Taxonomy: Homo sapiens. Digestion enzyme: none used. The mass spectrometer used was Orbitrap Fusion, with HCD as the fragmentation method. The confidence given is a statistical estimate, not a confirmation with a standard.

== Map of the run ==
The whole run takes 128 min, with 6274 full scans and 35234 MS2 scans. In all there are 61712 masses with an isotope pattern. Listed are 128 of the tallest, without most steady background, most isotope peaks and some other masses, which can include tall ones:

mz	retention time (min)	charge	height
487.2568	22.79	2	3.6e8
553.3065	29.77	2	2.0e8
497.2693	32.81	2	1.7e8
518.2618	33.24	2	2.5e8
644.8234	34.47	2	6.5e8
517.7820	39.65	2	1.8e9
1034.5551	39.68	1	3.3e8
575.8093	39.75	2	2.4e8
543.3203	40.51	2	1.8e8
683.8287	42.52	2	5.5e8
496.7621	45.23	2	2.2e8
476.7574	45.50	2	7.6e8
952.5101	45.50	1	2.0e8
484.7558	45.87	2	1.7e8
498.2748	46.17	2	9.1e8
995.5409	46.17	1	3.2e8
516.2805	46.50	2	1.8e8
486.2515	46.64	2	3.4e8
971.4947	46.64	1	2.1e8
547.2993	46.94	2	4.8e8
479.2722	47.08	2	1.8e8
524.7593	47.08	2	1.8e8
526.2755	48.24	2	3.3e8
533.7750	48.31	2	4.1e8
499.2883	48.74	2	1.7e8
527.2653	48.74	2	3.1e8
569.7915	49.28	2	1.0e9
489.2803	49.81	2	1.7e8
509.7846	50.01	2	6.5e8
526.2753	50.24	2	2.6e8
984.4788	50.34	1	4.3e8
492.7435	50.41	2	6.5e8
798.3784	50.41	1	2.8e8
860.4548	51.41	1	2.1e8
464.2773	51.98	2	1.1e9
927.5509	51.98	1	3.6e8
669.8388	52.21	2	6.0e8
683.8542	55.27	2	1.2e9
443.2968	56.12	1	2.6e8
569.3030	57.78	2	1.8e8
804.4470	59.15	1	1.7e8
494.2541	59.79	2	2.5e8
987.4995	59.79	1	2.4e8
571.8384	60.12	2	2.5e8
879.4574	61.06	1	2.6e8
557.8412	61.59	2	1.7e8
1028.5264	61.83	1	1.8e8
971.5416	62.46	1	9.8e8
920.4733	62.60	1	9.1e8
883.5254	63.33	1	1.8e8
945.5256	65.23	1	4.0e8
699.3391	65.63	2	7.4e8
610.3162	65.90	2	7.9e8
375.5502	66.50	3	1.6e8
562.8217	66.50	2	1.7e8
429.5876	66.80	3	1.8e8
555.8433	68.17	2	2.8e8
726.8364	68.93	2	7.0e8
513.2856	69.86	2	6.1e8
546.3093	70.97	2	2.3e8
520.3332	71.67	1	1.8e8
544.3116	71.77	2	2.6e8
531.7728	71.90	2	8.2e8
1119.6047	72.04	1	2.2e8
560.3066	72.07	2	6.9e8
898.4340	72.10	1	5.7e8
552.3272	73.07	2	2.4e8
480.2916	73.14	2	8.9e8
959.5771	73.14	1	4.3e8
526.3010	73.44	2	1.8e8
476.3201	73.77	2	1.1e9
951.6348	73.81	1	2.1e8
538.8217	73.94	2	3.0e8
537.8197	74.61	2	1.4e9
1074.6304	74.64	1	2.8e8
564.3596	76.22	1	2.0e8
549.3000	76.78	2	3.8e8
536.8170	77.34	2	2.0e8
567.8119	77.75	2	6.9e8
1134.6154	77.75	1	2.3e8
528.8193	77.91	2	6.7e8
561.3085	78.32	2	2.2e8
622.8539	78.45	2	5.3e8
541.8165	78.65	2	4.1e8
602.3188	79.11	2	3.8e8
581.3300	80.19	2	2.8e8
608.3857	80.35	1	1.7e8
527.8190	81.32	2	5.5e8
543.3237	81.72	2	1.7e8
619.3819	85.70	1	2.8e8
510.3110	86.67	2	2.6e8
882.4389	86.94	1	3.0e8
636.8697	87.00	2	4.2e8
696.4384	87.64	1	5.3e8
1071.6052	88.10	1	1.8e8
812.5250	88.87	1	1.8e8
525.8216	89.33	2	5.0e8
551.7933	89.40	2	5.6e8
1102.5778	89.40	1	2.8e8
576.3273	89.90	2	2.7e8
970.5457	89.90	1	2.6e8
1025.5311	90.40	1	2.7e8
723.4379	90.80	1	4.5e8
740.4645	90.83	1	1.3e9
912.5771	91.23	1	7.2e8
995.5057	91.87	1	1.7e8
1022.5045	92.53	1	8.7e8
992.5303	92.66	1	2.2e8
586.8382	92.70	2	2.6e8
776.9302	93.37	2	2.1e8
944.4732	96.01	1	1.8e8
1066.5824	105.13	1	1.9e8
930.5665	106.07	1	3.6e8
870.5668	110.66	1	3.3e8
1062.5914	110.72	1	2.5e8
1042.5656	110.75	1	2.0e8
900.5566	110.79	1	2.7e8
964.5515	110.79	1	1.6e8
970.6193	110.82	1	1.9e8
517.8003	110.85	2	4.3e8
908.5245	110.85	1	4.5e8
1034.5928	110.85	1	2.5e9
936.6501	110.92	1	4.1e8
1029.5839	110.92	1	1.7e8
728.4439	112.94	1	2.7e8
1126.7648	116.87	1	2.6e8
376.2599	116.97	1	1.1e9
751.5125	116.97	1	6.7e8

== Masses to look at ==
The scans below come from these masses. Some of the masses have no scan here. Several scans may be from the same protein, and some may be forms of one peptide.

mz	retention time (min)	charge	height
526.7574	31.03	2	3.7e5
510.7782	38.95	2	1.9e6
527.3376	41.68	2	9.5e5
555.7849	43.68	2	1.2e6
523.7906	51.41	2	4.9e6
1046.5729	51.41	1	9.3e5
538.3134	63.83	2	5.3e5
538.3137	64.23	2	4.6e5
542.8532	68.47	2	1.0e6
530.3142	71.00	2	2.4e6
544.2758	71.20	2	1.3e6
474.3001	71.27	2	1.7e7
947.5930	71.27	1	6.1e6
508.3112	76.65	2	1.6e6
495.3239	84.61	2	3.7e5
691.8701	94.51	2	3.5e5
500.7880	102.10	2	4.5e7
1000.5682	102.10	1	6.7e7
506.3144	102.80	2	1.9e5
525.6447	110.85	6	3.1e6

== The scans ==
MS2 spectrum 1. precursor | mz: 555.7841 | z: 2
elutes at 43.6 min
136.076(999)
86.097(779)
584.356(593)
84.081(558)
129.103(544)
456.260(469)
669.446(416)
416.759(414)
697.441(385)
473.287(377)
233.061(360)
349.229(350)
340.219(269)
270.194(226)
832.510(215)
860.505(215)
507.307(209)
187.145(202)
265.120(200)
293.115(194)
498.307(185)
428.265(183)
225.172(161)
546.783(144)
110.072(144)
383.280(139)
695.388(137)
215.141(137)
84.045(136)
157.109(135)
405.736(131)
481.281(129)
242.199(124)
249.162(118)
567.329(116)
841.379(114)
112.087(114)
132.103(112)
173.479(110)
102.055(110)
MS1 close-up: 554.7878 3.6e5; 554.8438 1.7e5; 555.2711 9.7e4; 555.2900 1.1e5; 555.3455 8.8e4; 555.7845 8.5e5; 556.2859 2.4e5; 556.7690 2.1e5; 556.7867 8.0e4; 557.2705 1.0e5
Labelled peaks:
- y7, 841.379
- b2 +RL, 270.194
- b4 +GE, 456.260
- b5 +K, 584.356
- b6 +L, 697.441
- b7 +Y, 860.505
- y2-H2O, 233.061
- b5-NH3, 567.329
- b6-H2O++, 340.219
- a2, 242.199
- a4, 428.265
- a6, 669.446
- a7, 832.510
- precursor-H2O++, 546.783
- int(YE-CO), 265.120
- int(YE), 293.115
- Imm-E-H2O, 84.045
- Imm-K-NH3, 84.081
- Imm-L/I, 86.097
- Imm-E, 102.055
- Imm-R-NH3, 112.087
- Imm-Y, 136.076
Call: RLGEKLYEC [99%]
Protein: Zinc finger protein 84 (ZNF84, P51523)

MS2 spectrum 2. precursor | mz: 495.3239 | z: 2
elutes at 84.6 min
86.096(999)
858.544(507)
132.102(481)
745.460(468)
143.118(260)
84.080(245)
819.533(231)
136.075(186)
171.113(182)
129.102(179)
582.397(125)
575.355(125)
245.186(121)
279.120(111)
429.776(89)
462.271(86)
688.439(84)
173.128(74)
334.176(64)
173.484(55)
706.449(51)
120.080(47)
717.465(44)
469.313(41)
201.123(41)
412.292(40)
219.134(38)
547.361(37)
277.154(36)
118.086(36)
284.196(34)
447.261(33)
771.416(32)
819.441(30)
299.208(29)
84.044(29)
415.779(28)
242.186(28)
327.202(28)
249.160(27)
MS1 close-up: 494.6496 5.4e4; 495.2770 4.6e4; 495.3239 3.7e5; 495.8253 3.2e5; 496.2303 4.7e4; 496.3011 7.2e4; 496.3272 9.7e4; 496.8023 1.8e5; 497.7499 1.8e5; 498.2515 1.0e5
Labelled peaks:
- y1 +L, 132.102
- y2 +L, 245.186
- y6, 706.449
- y7 +L, 819.533
- b2 +AV, 171.113
- b3 +L, 284.196
- b4 +K, 412.292
- b5 +G, 469.313
- b6 +L, 582.397
- b7 +Y, 745.460
- b8 +L, 858.544
- b8++, 429.776
- a2, 143.118
- a7, 717.465
- int(LK), 242.186
- int(LY-CO), 249.160
- int(LY), 277.154
- int(LKG), 299.208
- int(GLY), 334.176
- int(GLYL), 447.261
- int(KGLY), 462.271
- Imm-K-NH3, 84.080
- Imm-L/I, 86.096
- Imm-Y, 136.075
Call: AVLKGLYLL [99%]
Protein: Protein adenylyltransferase FICD (FICD, Q9BVA6)

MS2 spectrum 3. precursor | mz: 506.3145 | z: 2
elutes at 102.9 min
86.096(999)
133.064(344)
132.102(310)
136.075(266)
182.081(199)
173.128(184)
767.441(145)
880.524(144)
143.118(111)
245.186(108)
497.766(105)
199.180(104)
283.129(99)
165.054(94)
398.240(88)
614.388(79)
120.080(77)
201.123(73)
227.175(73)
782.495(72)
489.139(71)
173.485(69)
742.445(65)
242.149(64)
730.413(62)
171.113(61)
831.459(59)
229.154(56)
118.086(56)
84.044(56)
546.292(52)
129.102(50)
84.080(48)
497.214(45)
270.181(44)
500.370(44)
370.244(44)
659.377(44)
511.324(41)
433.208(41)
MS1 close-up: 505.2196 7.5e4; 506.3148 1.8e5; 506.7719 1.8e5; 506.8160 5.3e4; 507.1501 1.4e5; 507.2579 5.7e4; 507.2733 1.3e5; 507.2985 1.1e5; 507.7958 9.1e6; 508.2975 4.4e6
Labelled peaks:
- y1 +L, 132.102
- y2 +L, 245.186
- y6, 614.388
- y8 +GA, 742.445
- b2 +GL, 171.113
- b3 +V, 270.181
- b5 +GA, 398.240
- b6 +L, 511.324
- b9 +QGA, 767.441
- b10 +L, 880.524
- y2-H2O, 227.175
- a2, 143.118
- a5, 370.244
- int(LQ), 242.149
- Imm-Q-NH3, 84.044
- Imm-L/I, 86.096
Call: GLVGALQGALL [95%]
Protein: All-trans-retinol 13,14-reductase (RETSAT, Q6NUM9)

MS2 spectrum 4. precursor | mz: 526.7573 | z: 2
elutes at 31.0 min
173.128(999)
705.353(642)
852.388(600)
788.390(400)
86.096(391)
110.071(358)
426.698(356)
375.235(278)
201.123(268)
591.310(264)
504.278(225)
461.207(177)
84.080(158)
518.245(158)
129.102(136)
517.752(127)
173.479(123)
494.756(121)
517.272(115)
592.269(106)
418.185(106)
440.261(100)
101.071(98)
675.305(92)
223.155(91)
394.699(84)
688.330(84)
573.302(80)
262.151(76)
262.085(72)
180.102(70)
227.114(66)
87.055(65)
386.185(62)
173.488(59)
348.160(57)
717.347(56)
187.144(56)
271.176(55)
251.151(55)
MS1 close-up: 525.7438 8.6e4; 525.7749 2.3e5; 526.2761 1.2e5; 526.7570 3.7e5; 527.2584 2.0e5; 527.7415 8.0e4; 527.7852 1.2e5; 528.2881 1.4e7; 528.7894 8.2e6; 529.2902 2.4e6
Labelled peaks:
- y3 +SRL, 375.235
- y4 +E, 504.278
- y5 +S, 591.310
- y6 +N, 705.353
- y7 +M[Oxidation], 852.388
- y7++, 426.698
- b2 +SL, 201.123
- b3 +M[Oxidation], 348.160
- b8++, 461.207
- y2-NH3, 271.176
- y5-H2O, 573.302
- y6-NH3, 688.330
- y7-CH4SO, 788.390
- y7-CH4SO++, 394.699
- y7-NH3++, 418.185
- a2, 173.128
- precursor-CH4SO++, 494.756
- precursor-H2O++, 517.752
- precursor-NH3++, 518.245
- int(M[Oxidation]N), 262.085
- Imm-L/I, 86.096
- Imm-N, 87.055
Call: SLM[Oxidation]NSESRL [99%]
Protein: Ubiquitin carboxyl-terminal hydrolase 45 (USP45, Q70EL2)

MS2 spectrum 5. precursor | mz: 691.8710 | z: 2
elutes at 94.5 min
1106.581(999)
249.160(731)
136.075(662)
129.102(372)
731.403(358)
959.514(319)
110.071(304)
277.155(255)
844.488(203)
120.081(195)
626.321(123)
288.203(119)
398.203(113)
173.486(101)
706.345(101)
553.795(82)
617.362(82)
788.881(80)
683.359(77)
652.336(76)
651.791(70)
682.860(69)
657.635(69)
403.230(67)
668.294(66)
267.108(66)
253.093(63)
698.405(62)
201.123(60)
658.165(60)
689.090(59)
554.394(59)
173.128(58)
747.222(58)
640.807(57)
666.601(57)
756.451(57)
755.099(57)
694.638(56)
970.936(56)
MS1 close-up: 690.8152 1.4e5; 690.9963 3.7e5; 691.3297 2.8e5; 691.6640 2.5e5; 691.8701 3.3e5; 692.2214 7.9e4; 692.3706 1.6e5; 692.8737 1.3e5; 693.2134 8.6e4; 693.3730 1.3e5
Labelled peaks:
- y2 +RI, 288.203
- y3 +D, 403.230
- y5 +TI, 617.362
- y6 +N, 731.403
- y7 +I, 844.488
- y8 +D, 959.514
- y9 +F, 1106.581
- y9++, 553.795
- b2 +YI, 277.155
- b5 +FDI, 652.336
- b10++, 626.321
- a2, 249.160
- precursor-H2O++, 682.860
- precursor-NH3++, 683.359
- Imm-F, 120.081
- Imm-Y, 136.075
Call: YIFDINTIDRI [99%]
Protein: GRB2-associated-binding protein 1 (GAB1, Q13480)

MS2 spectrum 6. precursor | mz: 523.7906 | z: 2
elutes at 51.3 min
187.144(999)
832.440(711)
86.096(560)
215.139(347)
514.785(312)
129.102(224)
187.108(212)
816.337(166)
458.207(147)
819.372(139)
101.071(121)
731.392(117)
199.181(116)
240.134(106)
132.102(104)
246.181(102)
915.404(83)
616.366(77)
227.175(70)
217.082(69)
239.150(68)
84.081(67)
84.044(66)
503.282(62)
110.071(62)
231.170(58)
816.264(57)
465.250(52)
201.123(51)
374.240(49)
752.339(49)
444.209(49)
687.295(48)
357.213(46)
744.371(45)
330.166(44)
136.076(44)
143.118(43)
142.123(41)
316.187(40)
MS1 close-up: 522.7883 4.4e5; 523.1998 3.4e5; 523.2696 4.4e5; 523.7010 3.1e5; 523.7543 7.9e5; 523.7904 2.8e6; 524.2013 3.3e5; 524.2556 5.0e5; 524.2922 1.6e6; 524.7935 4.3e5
Labelled peaks:
- y2 +KV, 246.181
- y3 +Q, 374.240
- y4 +E, 503.282
- y5 +I, 616.366
- y6 +D, 731.392
- y7 +T, 832.440
- b2 +TL, 215.139
- b3 +T, 316.187
- b8++, 465.250
- y3-NH3, 357.213
- a2, 187.144
- precursor-H2O++, 514.785
- int(TD), 217.082
- int(LTD), 330.166
- Imm-E-H2O, 84.044
- Imm-K-NH3, 84.081
- Imm-L/I, 86.096
- Imm-Q, 101.071
Call: TLTDIEQKV [99%]
Protein: E3 ubiquitin-protein ligase TRIM62 (TRIM62, Q9BVG3)

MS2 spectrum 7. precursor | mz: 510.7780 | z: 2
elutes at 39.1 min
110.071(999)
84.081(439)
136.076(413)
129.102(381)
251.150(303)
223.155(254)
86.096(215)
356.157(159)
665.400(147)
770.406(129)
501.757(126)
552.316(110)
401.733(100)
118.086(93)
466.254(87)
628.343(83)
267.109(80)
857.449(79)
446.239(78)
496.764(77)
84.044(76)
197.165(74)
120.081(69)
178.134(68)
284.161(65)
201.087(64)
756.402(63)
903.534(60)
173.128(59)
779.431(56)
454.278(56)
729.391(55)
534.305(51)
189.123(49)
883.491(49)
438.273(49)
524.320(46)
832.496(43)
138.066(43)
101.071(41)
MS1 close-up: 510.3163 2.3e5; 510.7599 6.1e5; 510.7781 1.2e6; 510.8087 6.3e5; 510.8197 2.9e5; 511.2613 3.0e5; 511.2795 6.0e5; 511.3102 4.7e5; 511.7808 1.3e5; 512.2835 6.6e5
Labelled peaks:
- y3 +HEA, 356.157
- y7, 770.406
- y8 +L, 883.491
- b2 +HL, 251.150
- b5 +STI, 552.316
- b6 +I, 665.400
- b7++ +H, 401.733
- b8++ +E, 466.254
- y2-H2O, 201.087
- b5-H2O, 534.305
- a2, 223.155
- a5, 524.320
- int(HE), 267.109
- Imm-E-H2O, 84.044
- Imm-L/I, 86.096
- Imm-H, 110.071
Call: HLSTIIHEA [99%]
Protein: Inhibitor of nuclear factor kappa-B kinase subunit alpha (CHUK, O15111)

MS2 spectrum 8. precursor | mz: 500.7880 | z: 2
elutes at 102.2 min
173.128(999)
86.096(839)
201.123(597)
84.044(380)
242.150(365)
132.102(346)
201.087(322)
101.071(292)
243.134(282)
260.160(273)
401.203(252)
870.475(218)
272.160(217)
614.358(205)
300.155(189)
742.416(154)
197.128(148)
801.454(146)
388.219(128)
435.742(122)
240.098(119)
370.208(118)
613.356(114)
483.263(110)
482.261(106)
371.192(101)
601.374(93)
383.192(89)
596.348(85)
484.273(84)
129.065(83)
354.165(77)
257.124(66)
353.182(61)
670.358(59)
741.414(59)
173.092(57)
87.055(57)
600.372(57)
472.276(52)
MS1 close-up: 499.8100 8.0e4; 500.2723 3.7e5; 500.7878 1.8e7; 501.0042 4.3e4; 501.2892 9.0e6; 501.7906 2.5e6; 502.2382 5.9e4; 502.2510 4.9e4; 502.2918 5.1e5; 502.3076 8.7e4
Labelled peaks:
- y1 +L, 132.102
- y2 +Q, 260.160
- y3 +Q, 388.219
- y5 +VL, 600.372
- b2 +SL, 201.123
- b3 +A, 272.160
- b4 +E, 401.203
- b6 +VL, 613.356
- b7 +Q, 741.414
- y2-H2O, 242.150
- y2-NH3, 243.134
- y3-H2O, 370.208
- y3-NH3, 371.192
- y4-NH3, 484.273
- b4-H2O, 383.192
- b5-H2O, 482.261
- a2, 173.128
- int(AE-CO), 173.092
- int(AE), 201.087
- int(QQ), 257.124
- int(AEV), 300.155
- Imm-E-H2O, 84.044
- Imm-L/I, 86.096
- Imm-Q, 101.071
Call: SLAEVLQQL [99%]
Protein: All-trans-retinol 13,14-reductase (RETSAT, Q6NUM9)

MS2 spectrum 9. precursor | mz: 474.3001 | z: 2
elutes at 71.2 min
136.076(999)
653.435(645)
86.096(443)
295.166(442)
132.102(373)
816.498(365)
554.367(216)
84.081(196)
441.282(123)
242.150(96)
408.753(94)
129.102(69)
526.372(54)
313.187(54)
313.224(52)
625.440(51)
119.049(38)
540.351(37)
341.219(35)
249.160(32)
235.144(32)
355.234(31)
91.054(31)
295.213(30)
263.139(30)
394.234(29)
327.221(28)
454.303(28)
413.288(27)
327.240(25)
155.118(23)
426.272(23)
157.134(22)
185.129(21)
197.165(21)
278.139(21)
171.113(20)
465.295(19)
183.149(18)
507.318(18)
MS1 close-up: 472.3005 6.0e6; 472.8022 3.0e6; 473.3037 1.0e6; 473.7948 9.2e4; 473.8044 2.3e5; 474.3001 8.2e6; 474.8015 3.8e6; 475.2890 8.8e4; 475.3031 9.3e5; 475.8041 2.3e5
Labelled peaks:
- y1 +I, 132.102
- y2 +Y, 295.166
- y3 +V, 394.234
- y4 +I, 507.318
- b3 +KAL, 313.224
- b5 +GA, 441.282
- b6 +I, 554.367
- b7 +V, 653.435
- b7++, 327.221
- b8 +Y, 816.498
- b8++, 408.753
- b3-H2O, 295.213
- a5, 413.288
- a6, 526.372
- a7, 625.440
- precursor-H2O++, 465.295
- int(AL-CO), 157.134
- int(LG), 171.113
- int(AL), 185.129
- int(VY-CO), 235.144
- int(ALG), 242.150
- int(VY), 263.139
- int(ALGA), 313.187
- int(GAIV), 341.219
- int(LGAI), 355.234
- Imm-K-NH3, 84.081
- Imm-L/I, 86.096
- Imm-Y, 136.076
Call: KALGAIVYI [90%]
Protein: S-adenosylhomocysteine hydrolase-like protein 1 (AHCYL1, O43865)

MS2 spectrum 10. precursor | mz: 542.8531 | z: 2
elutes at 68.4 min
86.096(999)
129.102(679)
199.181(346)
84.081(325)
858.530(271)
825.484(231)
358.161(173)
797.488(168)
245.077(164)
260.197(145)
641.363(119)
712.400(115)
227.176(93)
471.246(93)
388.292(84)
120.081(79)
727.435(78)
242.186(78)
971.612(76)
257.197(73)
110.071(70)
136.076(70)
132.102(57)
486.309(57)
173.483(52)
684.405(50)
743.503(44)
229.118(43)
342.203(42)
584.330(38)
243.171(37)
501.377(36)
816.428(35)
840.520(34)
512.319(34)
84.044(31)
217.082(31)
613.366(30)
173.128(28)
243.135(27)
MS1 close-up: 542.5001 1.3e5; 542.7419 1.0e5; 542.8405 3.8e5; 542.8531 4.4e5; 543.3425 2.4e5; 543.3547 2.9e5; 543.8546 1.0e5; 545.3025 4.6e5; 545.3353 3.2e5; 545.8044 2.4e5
Labelled peaks:
- y1 +L, 132.102
- y2 +K, 260.197
- y3 +K, 388.292
- y4 +I, 501.377
- y6 +EL, 743.503
- y7 +D, 858.530
- y8 +I, 971.612
- y8++, 486.309
- b2 +II, 227.176
- b3 +D, 342.203
- b4 +E, 471.246
- b5 +L, 584.330
- y2-H2O, 242.186
- y2-NH3, 243.171
- y7-H2O, 840.520
- a2, 199.181
- int(DE-CO), 217.082
- int(ID), 229.118
- int(EL), 243.135
- int(DE), 245.077
- int(KK), 257.197
- int(IDE), 358.161
- Imm-E-H2O, 84.044
- Imm-K-NH3, 84.081
- Imm-L/I, 86.096
Call: IIDELIKKL [99%]
Protein: RUN domain-containing protein 1 (RUNDC1, Q96C34)

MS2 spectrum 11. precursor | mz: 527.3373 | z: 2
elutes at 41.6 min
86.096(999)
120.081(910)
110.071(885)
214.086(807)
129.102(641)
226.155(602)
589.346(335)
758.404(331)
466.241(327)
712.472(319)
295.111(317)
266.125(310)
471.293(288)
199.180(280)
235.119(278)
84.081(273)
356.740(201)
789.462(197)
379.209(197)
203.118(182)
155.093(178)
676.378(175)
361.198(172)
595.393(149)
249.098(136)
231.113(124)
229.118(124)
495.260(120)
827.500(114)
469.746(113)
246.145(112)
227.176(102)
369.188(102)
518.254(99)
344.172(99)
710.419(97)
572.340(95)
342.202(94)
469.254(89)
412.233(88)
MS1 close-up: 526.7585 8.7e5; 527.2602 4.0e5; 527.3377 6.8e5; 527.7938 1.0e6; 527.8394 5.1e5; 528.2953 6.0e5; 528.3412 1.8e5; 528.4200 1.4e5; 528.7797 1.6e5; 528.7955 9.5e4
Labelled peaks:
- y6, 712.472
- y6++, 356.740
- y7 +D, 827.500
- b2 +IL, 227.176
- b3 +D, 342.202
- a2, 199.180
- Imm-K-NH3, 84.081
- Imm-L/I, 86.096
Call: ILDPKKQLV [45%]
Protein: CTD small phosphatase-like protein 2 (CTDSPL2, Q05D32), if the peptide is right
Looks chimeric with: HQLPLPHNV, 2+, precursor 527.79. Ions: b2 266.125, y3 369.188, b3 379.209, y4 466.241, b5 589.346, y6 676.378, y7 789.462

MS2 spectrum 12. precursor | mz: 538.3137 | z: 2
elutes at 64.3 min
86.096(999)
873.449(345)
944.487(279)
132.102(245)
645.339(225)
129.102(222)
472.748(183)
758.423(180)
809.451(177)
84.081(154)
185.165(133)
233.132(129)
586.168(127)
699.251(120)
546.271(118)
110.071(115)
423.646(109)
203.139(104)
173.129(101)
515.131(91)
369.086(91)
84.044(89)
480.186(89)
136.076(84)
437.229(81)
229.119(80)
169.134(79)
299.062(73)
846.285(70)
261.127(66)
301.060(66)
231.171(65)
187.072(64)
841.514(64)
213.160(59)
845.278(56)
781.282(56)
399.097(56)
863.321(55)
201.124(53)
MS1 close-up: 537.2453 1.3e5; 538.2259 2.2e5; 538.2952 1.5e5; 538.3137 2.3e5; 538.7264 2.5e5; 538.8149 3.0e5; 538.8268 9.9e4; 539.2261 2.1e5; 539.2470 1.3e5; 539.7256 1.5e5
Labelled peaks:
- y1 +I, 132.102
- b2 +M[Oxidation]L, 261.127
- y2-NH3, 229.119
- a2, 233.132
- Imm-Q-NH3, 84.044
- Imm-K-NH3, 84.081
- Imm-L/I, 86.096
Call: M[Oxidation]LQSIIKNI [50%]; or TVVAQKMSVL [20%]
Protein: ATP synthase F(0) complex subunit j, mitochondrial (ATP5MJ, P56378), if the peptide is right

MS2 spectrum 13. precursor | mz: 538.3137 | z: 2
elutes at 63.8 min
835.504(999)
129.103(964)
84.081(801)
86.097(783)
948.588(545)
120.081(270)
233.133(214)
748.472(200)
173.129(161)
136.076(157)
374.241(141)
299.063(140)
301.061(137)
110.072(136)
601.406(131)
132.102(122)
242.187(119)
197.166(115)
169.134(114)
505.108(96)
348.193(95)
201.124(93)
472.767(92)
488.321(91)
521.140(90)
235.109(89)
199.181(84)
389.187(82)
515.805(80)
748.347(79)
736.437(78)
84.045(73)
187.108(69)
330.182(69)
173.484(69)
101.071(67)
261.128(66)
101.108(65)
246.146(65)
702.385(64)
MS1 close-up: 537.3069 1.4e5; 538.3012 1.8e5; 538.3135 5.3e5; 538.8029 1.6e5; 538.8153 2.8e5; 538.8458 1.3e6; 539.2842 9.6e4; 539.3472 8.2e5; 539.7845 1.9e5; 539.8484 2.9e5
Labelled peaks:
- y1 +I, 132.102
- y2 +N, 246.146
- y3 +K, 374.241
- b2 +M[Oxidation]L, 261.128
- b3 +Q, 389.187
- b6 +SII, 702.385
- b8++ +KN, 472.767
- a2, 233.133
- Imm-Q-NH3, 84.045
- Imm-K-NH3, 84.081
- Imm-L/I, 86.097
- Imm-Q, 101.071
- Imm-K, 101.108
Call: M[Oxidation]LQSIIKNI [99%]
Protein: ATP synthase F(0) complex subunit j, mitochondrial (ATP5MJ, P56378)
Looks chimeric with: KLSFIIRTV, 2+, precursor 538.85. Ions: b2 242.187, y4 488.321, y5 601.406, y6 748.472, y7 835.504, y8 948.588

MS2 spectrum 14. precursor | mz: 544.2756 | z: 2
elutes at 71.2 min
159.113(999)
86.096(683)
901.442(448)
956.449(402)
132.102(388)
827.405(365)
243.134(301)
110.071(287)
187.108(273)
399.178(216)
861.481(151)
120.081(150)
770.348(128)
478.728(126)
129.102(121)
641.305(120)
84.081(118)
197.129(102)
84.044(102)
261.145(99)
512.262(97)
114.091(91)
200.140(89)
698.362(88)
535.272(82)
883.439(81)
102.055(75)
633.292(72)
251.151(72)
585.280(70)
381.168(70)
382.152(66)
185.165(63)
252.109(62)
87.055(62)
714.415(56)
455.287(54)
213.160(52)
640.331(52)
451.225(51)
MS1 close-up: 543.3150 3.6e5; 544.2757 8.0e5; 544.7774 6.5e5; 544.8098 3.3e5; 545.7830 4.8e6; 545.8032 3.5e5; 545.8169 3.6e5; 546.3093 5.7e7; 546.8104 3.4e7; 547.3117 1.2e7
Labelled peaks:
- y1 +L, 132.102
- y2 +E, 261.145
- y5 +HLE, 640.331
- y7 +FN, 901.442
- y7++, 451.225
- b2 +SV, 187.108
- b5 +FNH, 585.280
- b6 +L, 698.362
- b7 +E, 827.405
- b8 +E, 956.449
- b8++, 478.728
- y1-H2O, 114.091
- y2-H2O, 243.134
- y7-H2O, 883.439
- a2, 159.113
- precursor-H2O++, 535.272
- int(HL), 251.151
- int(NH), 252.109
- int(FNH), 399.178
- int(FNHL), 512.262
- Imm-E-H2O, 84.044
- Imm-L/I, 86.096
- Imm-N, 87.055
- Imm-E, 102.055
- Imm-H, 110.071
- Imm-F, 120.081
Call: SVFNHLEEL [99%]
Protein: Serine/threonine-protein kinase Nek1 (NEK1, Q96PY6)

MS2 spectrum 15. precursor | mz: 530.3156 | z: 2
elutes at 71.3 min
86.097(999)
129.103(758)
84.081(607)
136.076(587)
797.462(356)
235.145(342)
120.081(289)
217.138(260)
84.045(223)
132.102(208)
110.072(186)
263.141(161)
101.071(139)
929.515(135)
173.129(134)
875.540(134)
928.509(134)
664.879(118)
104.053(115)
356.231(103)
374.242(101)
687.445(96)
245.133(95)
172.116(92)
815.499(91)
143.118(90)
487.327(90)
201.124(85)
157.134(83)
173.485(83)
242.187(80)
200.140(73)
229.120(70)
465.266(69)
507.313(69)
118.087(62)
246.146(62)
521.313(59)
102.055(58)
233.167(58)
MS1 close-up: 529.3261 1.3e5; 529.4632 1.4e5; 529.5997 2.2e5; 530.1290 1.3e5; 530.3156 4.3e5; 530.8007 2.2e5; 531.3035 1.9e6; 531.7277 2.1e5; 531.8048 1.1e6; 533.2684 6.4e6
Compared with scan 13, the neutral mass is about 16.00 Da lighter. Shared peaks include scan 13's y1, y2 and y3. Moved by the same mass: scan 13's b2 to 245.133.
Labelled peaks:
- y1 +I, 132.102
- y2 +N, 246.146
- y3 +K, 374.242
- y4 +I, 487.327
- y6 +SI, 687.445
- y7 +Q, 815.499
- b2 +ML, 245.133
- y2-NH3, 229.120
- y3-H2O, 356.231
- b7-NH3, 797.462
- a2, 217.138
- precursor-H2O++, 521.313
- Imm-Q-NH3, 84.045
- Imm-K-NH3, 84.081
- Imm-L/I, 86.097
- Imm-Q, 101.071
- Imm-M, 104.053
Call: MLQSIIKNI [99%]
Protein: ATP synthase F(0) complex subunit j, mitochondrial (ATP5MJ, P56378)

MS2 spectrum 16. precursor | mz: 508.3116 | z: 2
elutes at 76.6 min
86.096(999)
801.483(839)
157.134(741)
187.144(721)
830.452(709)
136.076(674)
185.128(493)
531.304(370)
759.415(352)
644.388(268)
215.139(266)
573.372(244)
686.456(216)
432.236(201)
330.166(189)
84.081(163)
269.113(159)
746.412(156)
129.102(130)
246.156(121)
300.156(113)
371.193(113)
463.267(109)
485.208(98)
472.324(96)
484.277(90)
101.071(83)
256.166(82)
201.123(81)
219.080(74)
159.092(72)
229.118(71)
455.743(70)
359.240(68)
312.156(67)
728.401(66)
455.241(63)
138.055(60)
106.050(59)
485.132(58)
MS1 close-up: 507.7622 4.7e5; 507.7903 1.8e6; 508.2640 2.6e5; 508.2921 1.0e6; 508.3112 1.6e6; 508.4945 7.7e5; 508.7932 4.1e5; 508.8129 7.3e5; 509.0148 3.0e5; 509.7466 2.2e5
Labelled peaks:
- y2 +RA, 246.156
- y3 +I, 359.240
- y4 +L, 472.324
- y5 +T, 573.372
- y6 +L, 686.456
- y7 +D, 801.483
- b2 +TL, 215.139
- b3 +D, 330.166
- b3-H2O, 312.156
- a2, 187.144
- Imm-L/I, 86.096
Call: TLDLTLIRA [99%]
Protein: Transcription intermediary factor 1-beta (TRIM28, Q13263)
Looks chimeric with: ALADIVWRA, 2+, precursor 507.79. Ions: b2 185.128, b3 256.166, b4 371.193, y3 432.236, b5 484.277, y4 531.304, y5 644.388, y6 759.415, y7 830.452

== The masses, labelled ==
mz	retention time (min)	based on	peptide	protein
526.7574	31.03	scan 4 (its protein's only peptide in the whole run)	SLM[Oxidation]NSESRL	USP45 (rests on one peptide)
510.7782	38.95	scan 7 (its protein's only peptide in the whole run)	HLSTIIHEA	CHUK (rests on one peptide)
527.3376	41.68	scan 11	ILDPKKQLV (only a guess)	CTDSPL2, if the peptide is right
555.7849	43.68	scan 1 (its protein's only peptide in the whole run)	RLGEKLYEC	ZNF84 (rests on one peptide)
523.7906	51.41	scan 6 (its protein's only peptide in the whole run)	TLTDIEQKV	TRIM62 (rests on one peptide)
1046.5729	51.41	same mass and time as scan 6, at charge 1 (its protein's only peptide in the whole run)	TLTDIEQKV	TRIM62 (rests on one peptide)
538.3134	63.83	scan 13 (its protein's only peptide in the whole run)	M[Oxidation]LQSIIKNI	ATP5MJ (rests on one peptide)
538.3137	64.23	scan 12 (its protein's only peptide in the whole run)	M[Oxidation]LQSIIKNI (uncertain)	ATP5MJ, if the peptide is right (rests on one peptide)
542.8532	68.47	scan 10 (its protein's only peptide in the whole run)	IIDELIKKL	RUNDC1 (rests on one peptide)
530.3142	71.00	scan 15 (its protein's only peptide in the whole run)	MLQSIIKNI	ATP5MJ (rests on one peptide)
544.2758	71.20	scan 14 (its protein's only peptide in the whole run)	SVFNHLEEL	NEK1 (rests on one peptide)
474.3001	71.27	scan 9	KALGAIVYI	AHCYL1
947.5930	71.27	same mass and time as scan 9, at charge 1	KALGAIVYI	AHCYL1
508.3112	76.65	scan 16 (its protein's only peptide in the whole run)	TLDLTLIRA	TRIM28 (rests on one peptide)
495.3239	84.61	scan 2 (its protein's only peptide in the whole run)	AVLKGLYLL	FICD (rests on one peptide)
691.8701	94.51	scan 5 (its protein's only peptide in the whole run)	YIFDINTIDRI	GAB1 (rests on one peptide)
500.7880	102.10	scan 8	SLAEVLQQL	RETSAT
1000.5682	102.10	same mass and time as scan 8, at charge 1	SLAEVLQQL	RETSAT
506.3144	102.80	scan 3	GLVGALQGALL	RETSAT
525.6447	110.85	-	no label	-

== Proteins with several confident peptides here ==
- Scans 3 and 8: 2 peptides of All-trans-retinol 13,14-reductase (RETSAT, Q6NUM9). These scans cover residues 241-249 and 572-582 of its 610 residues.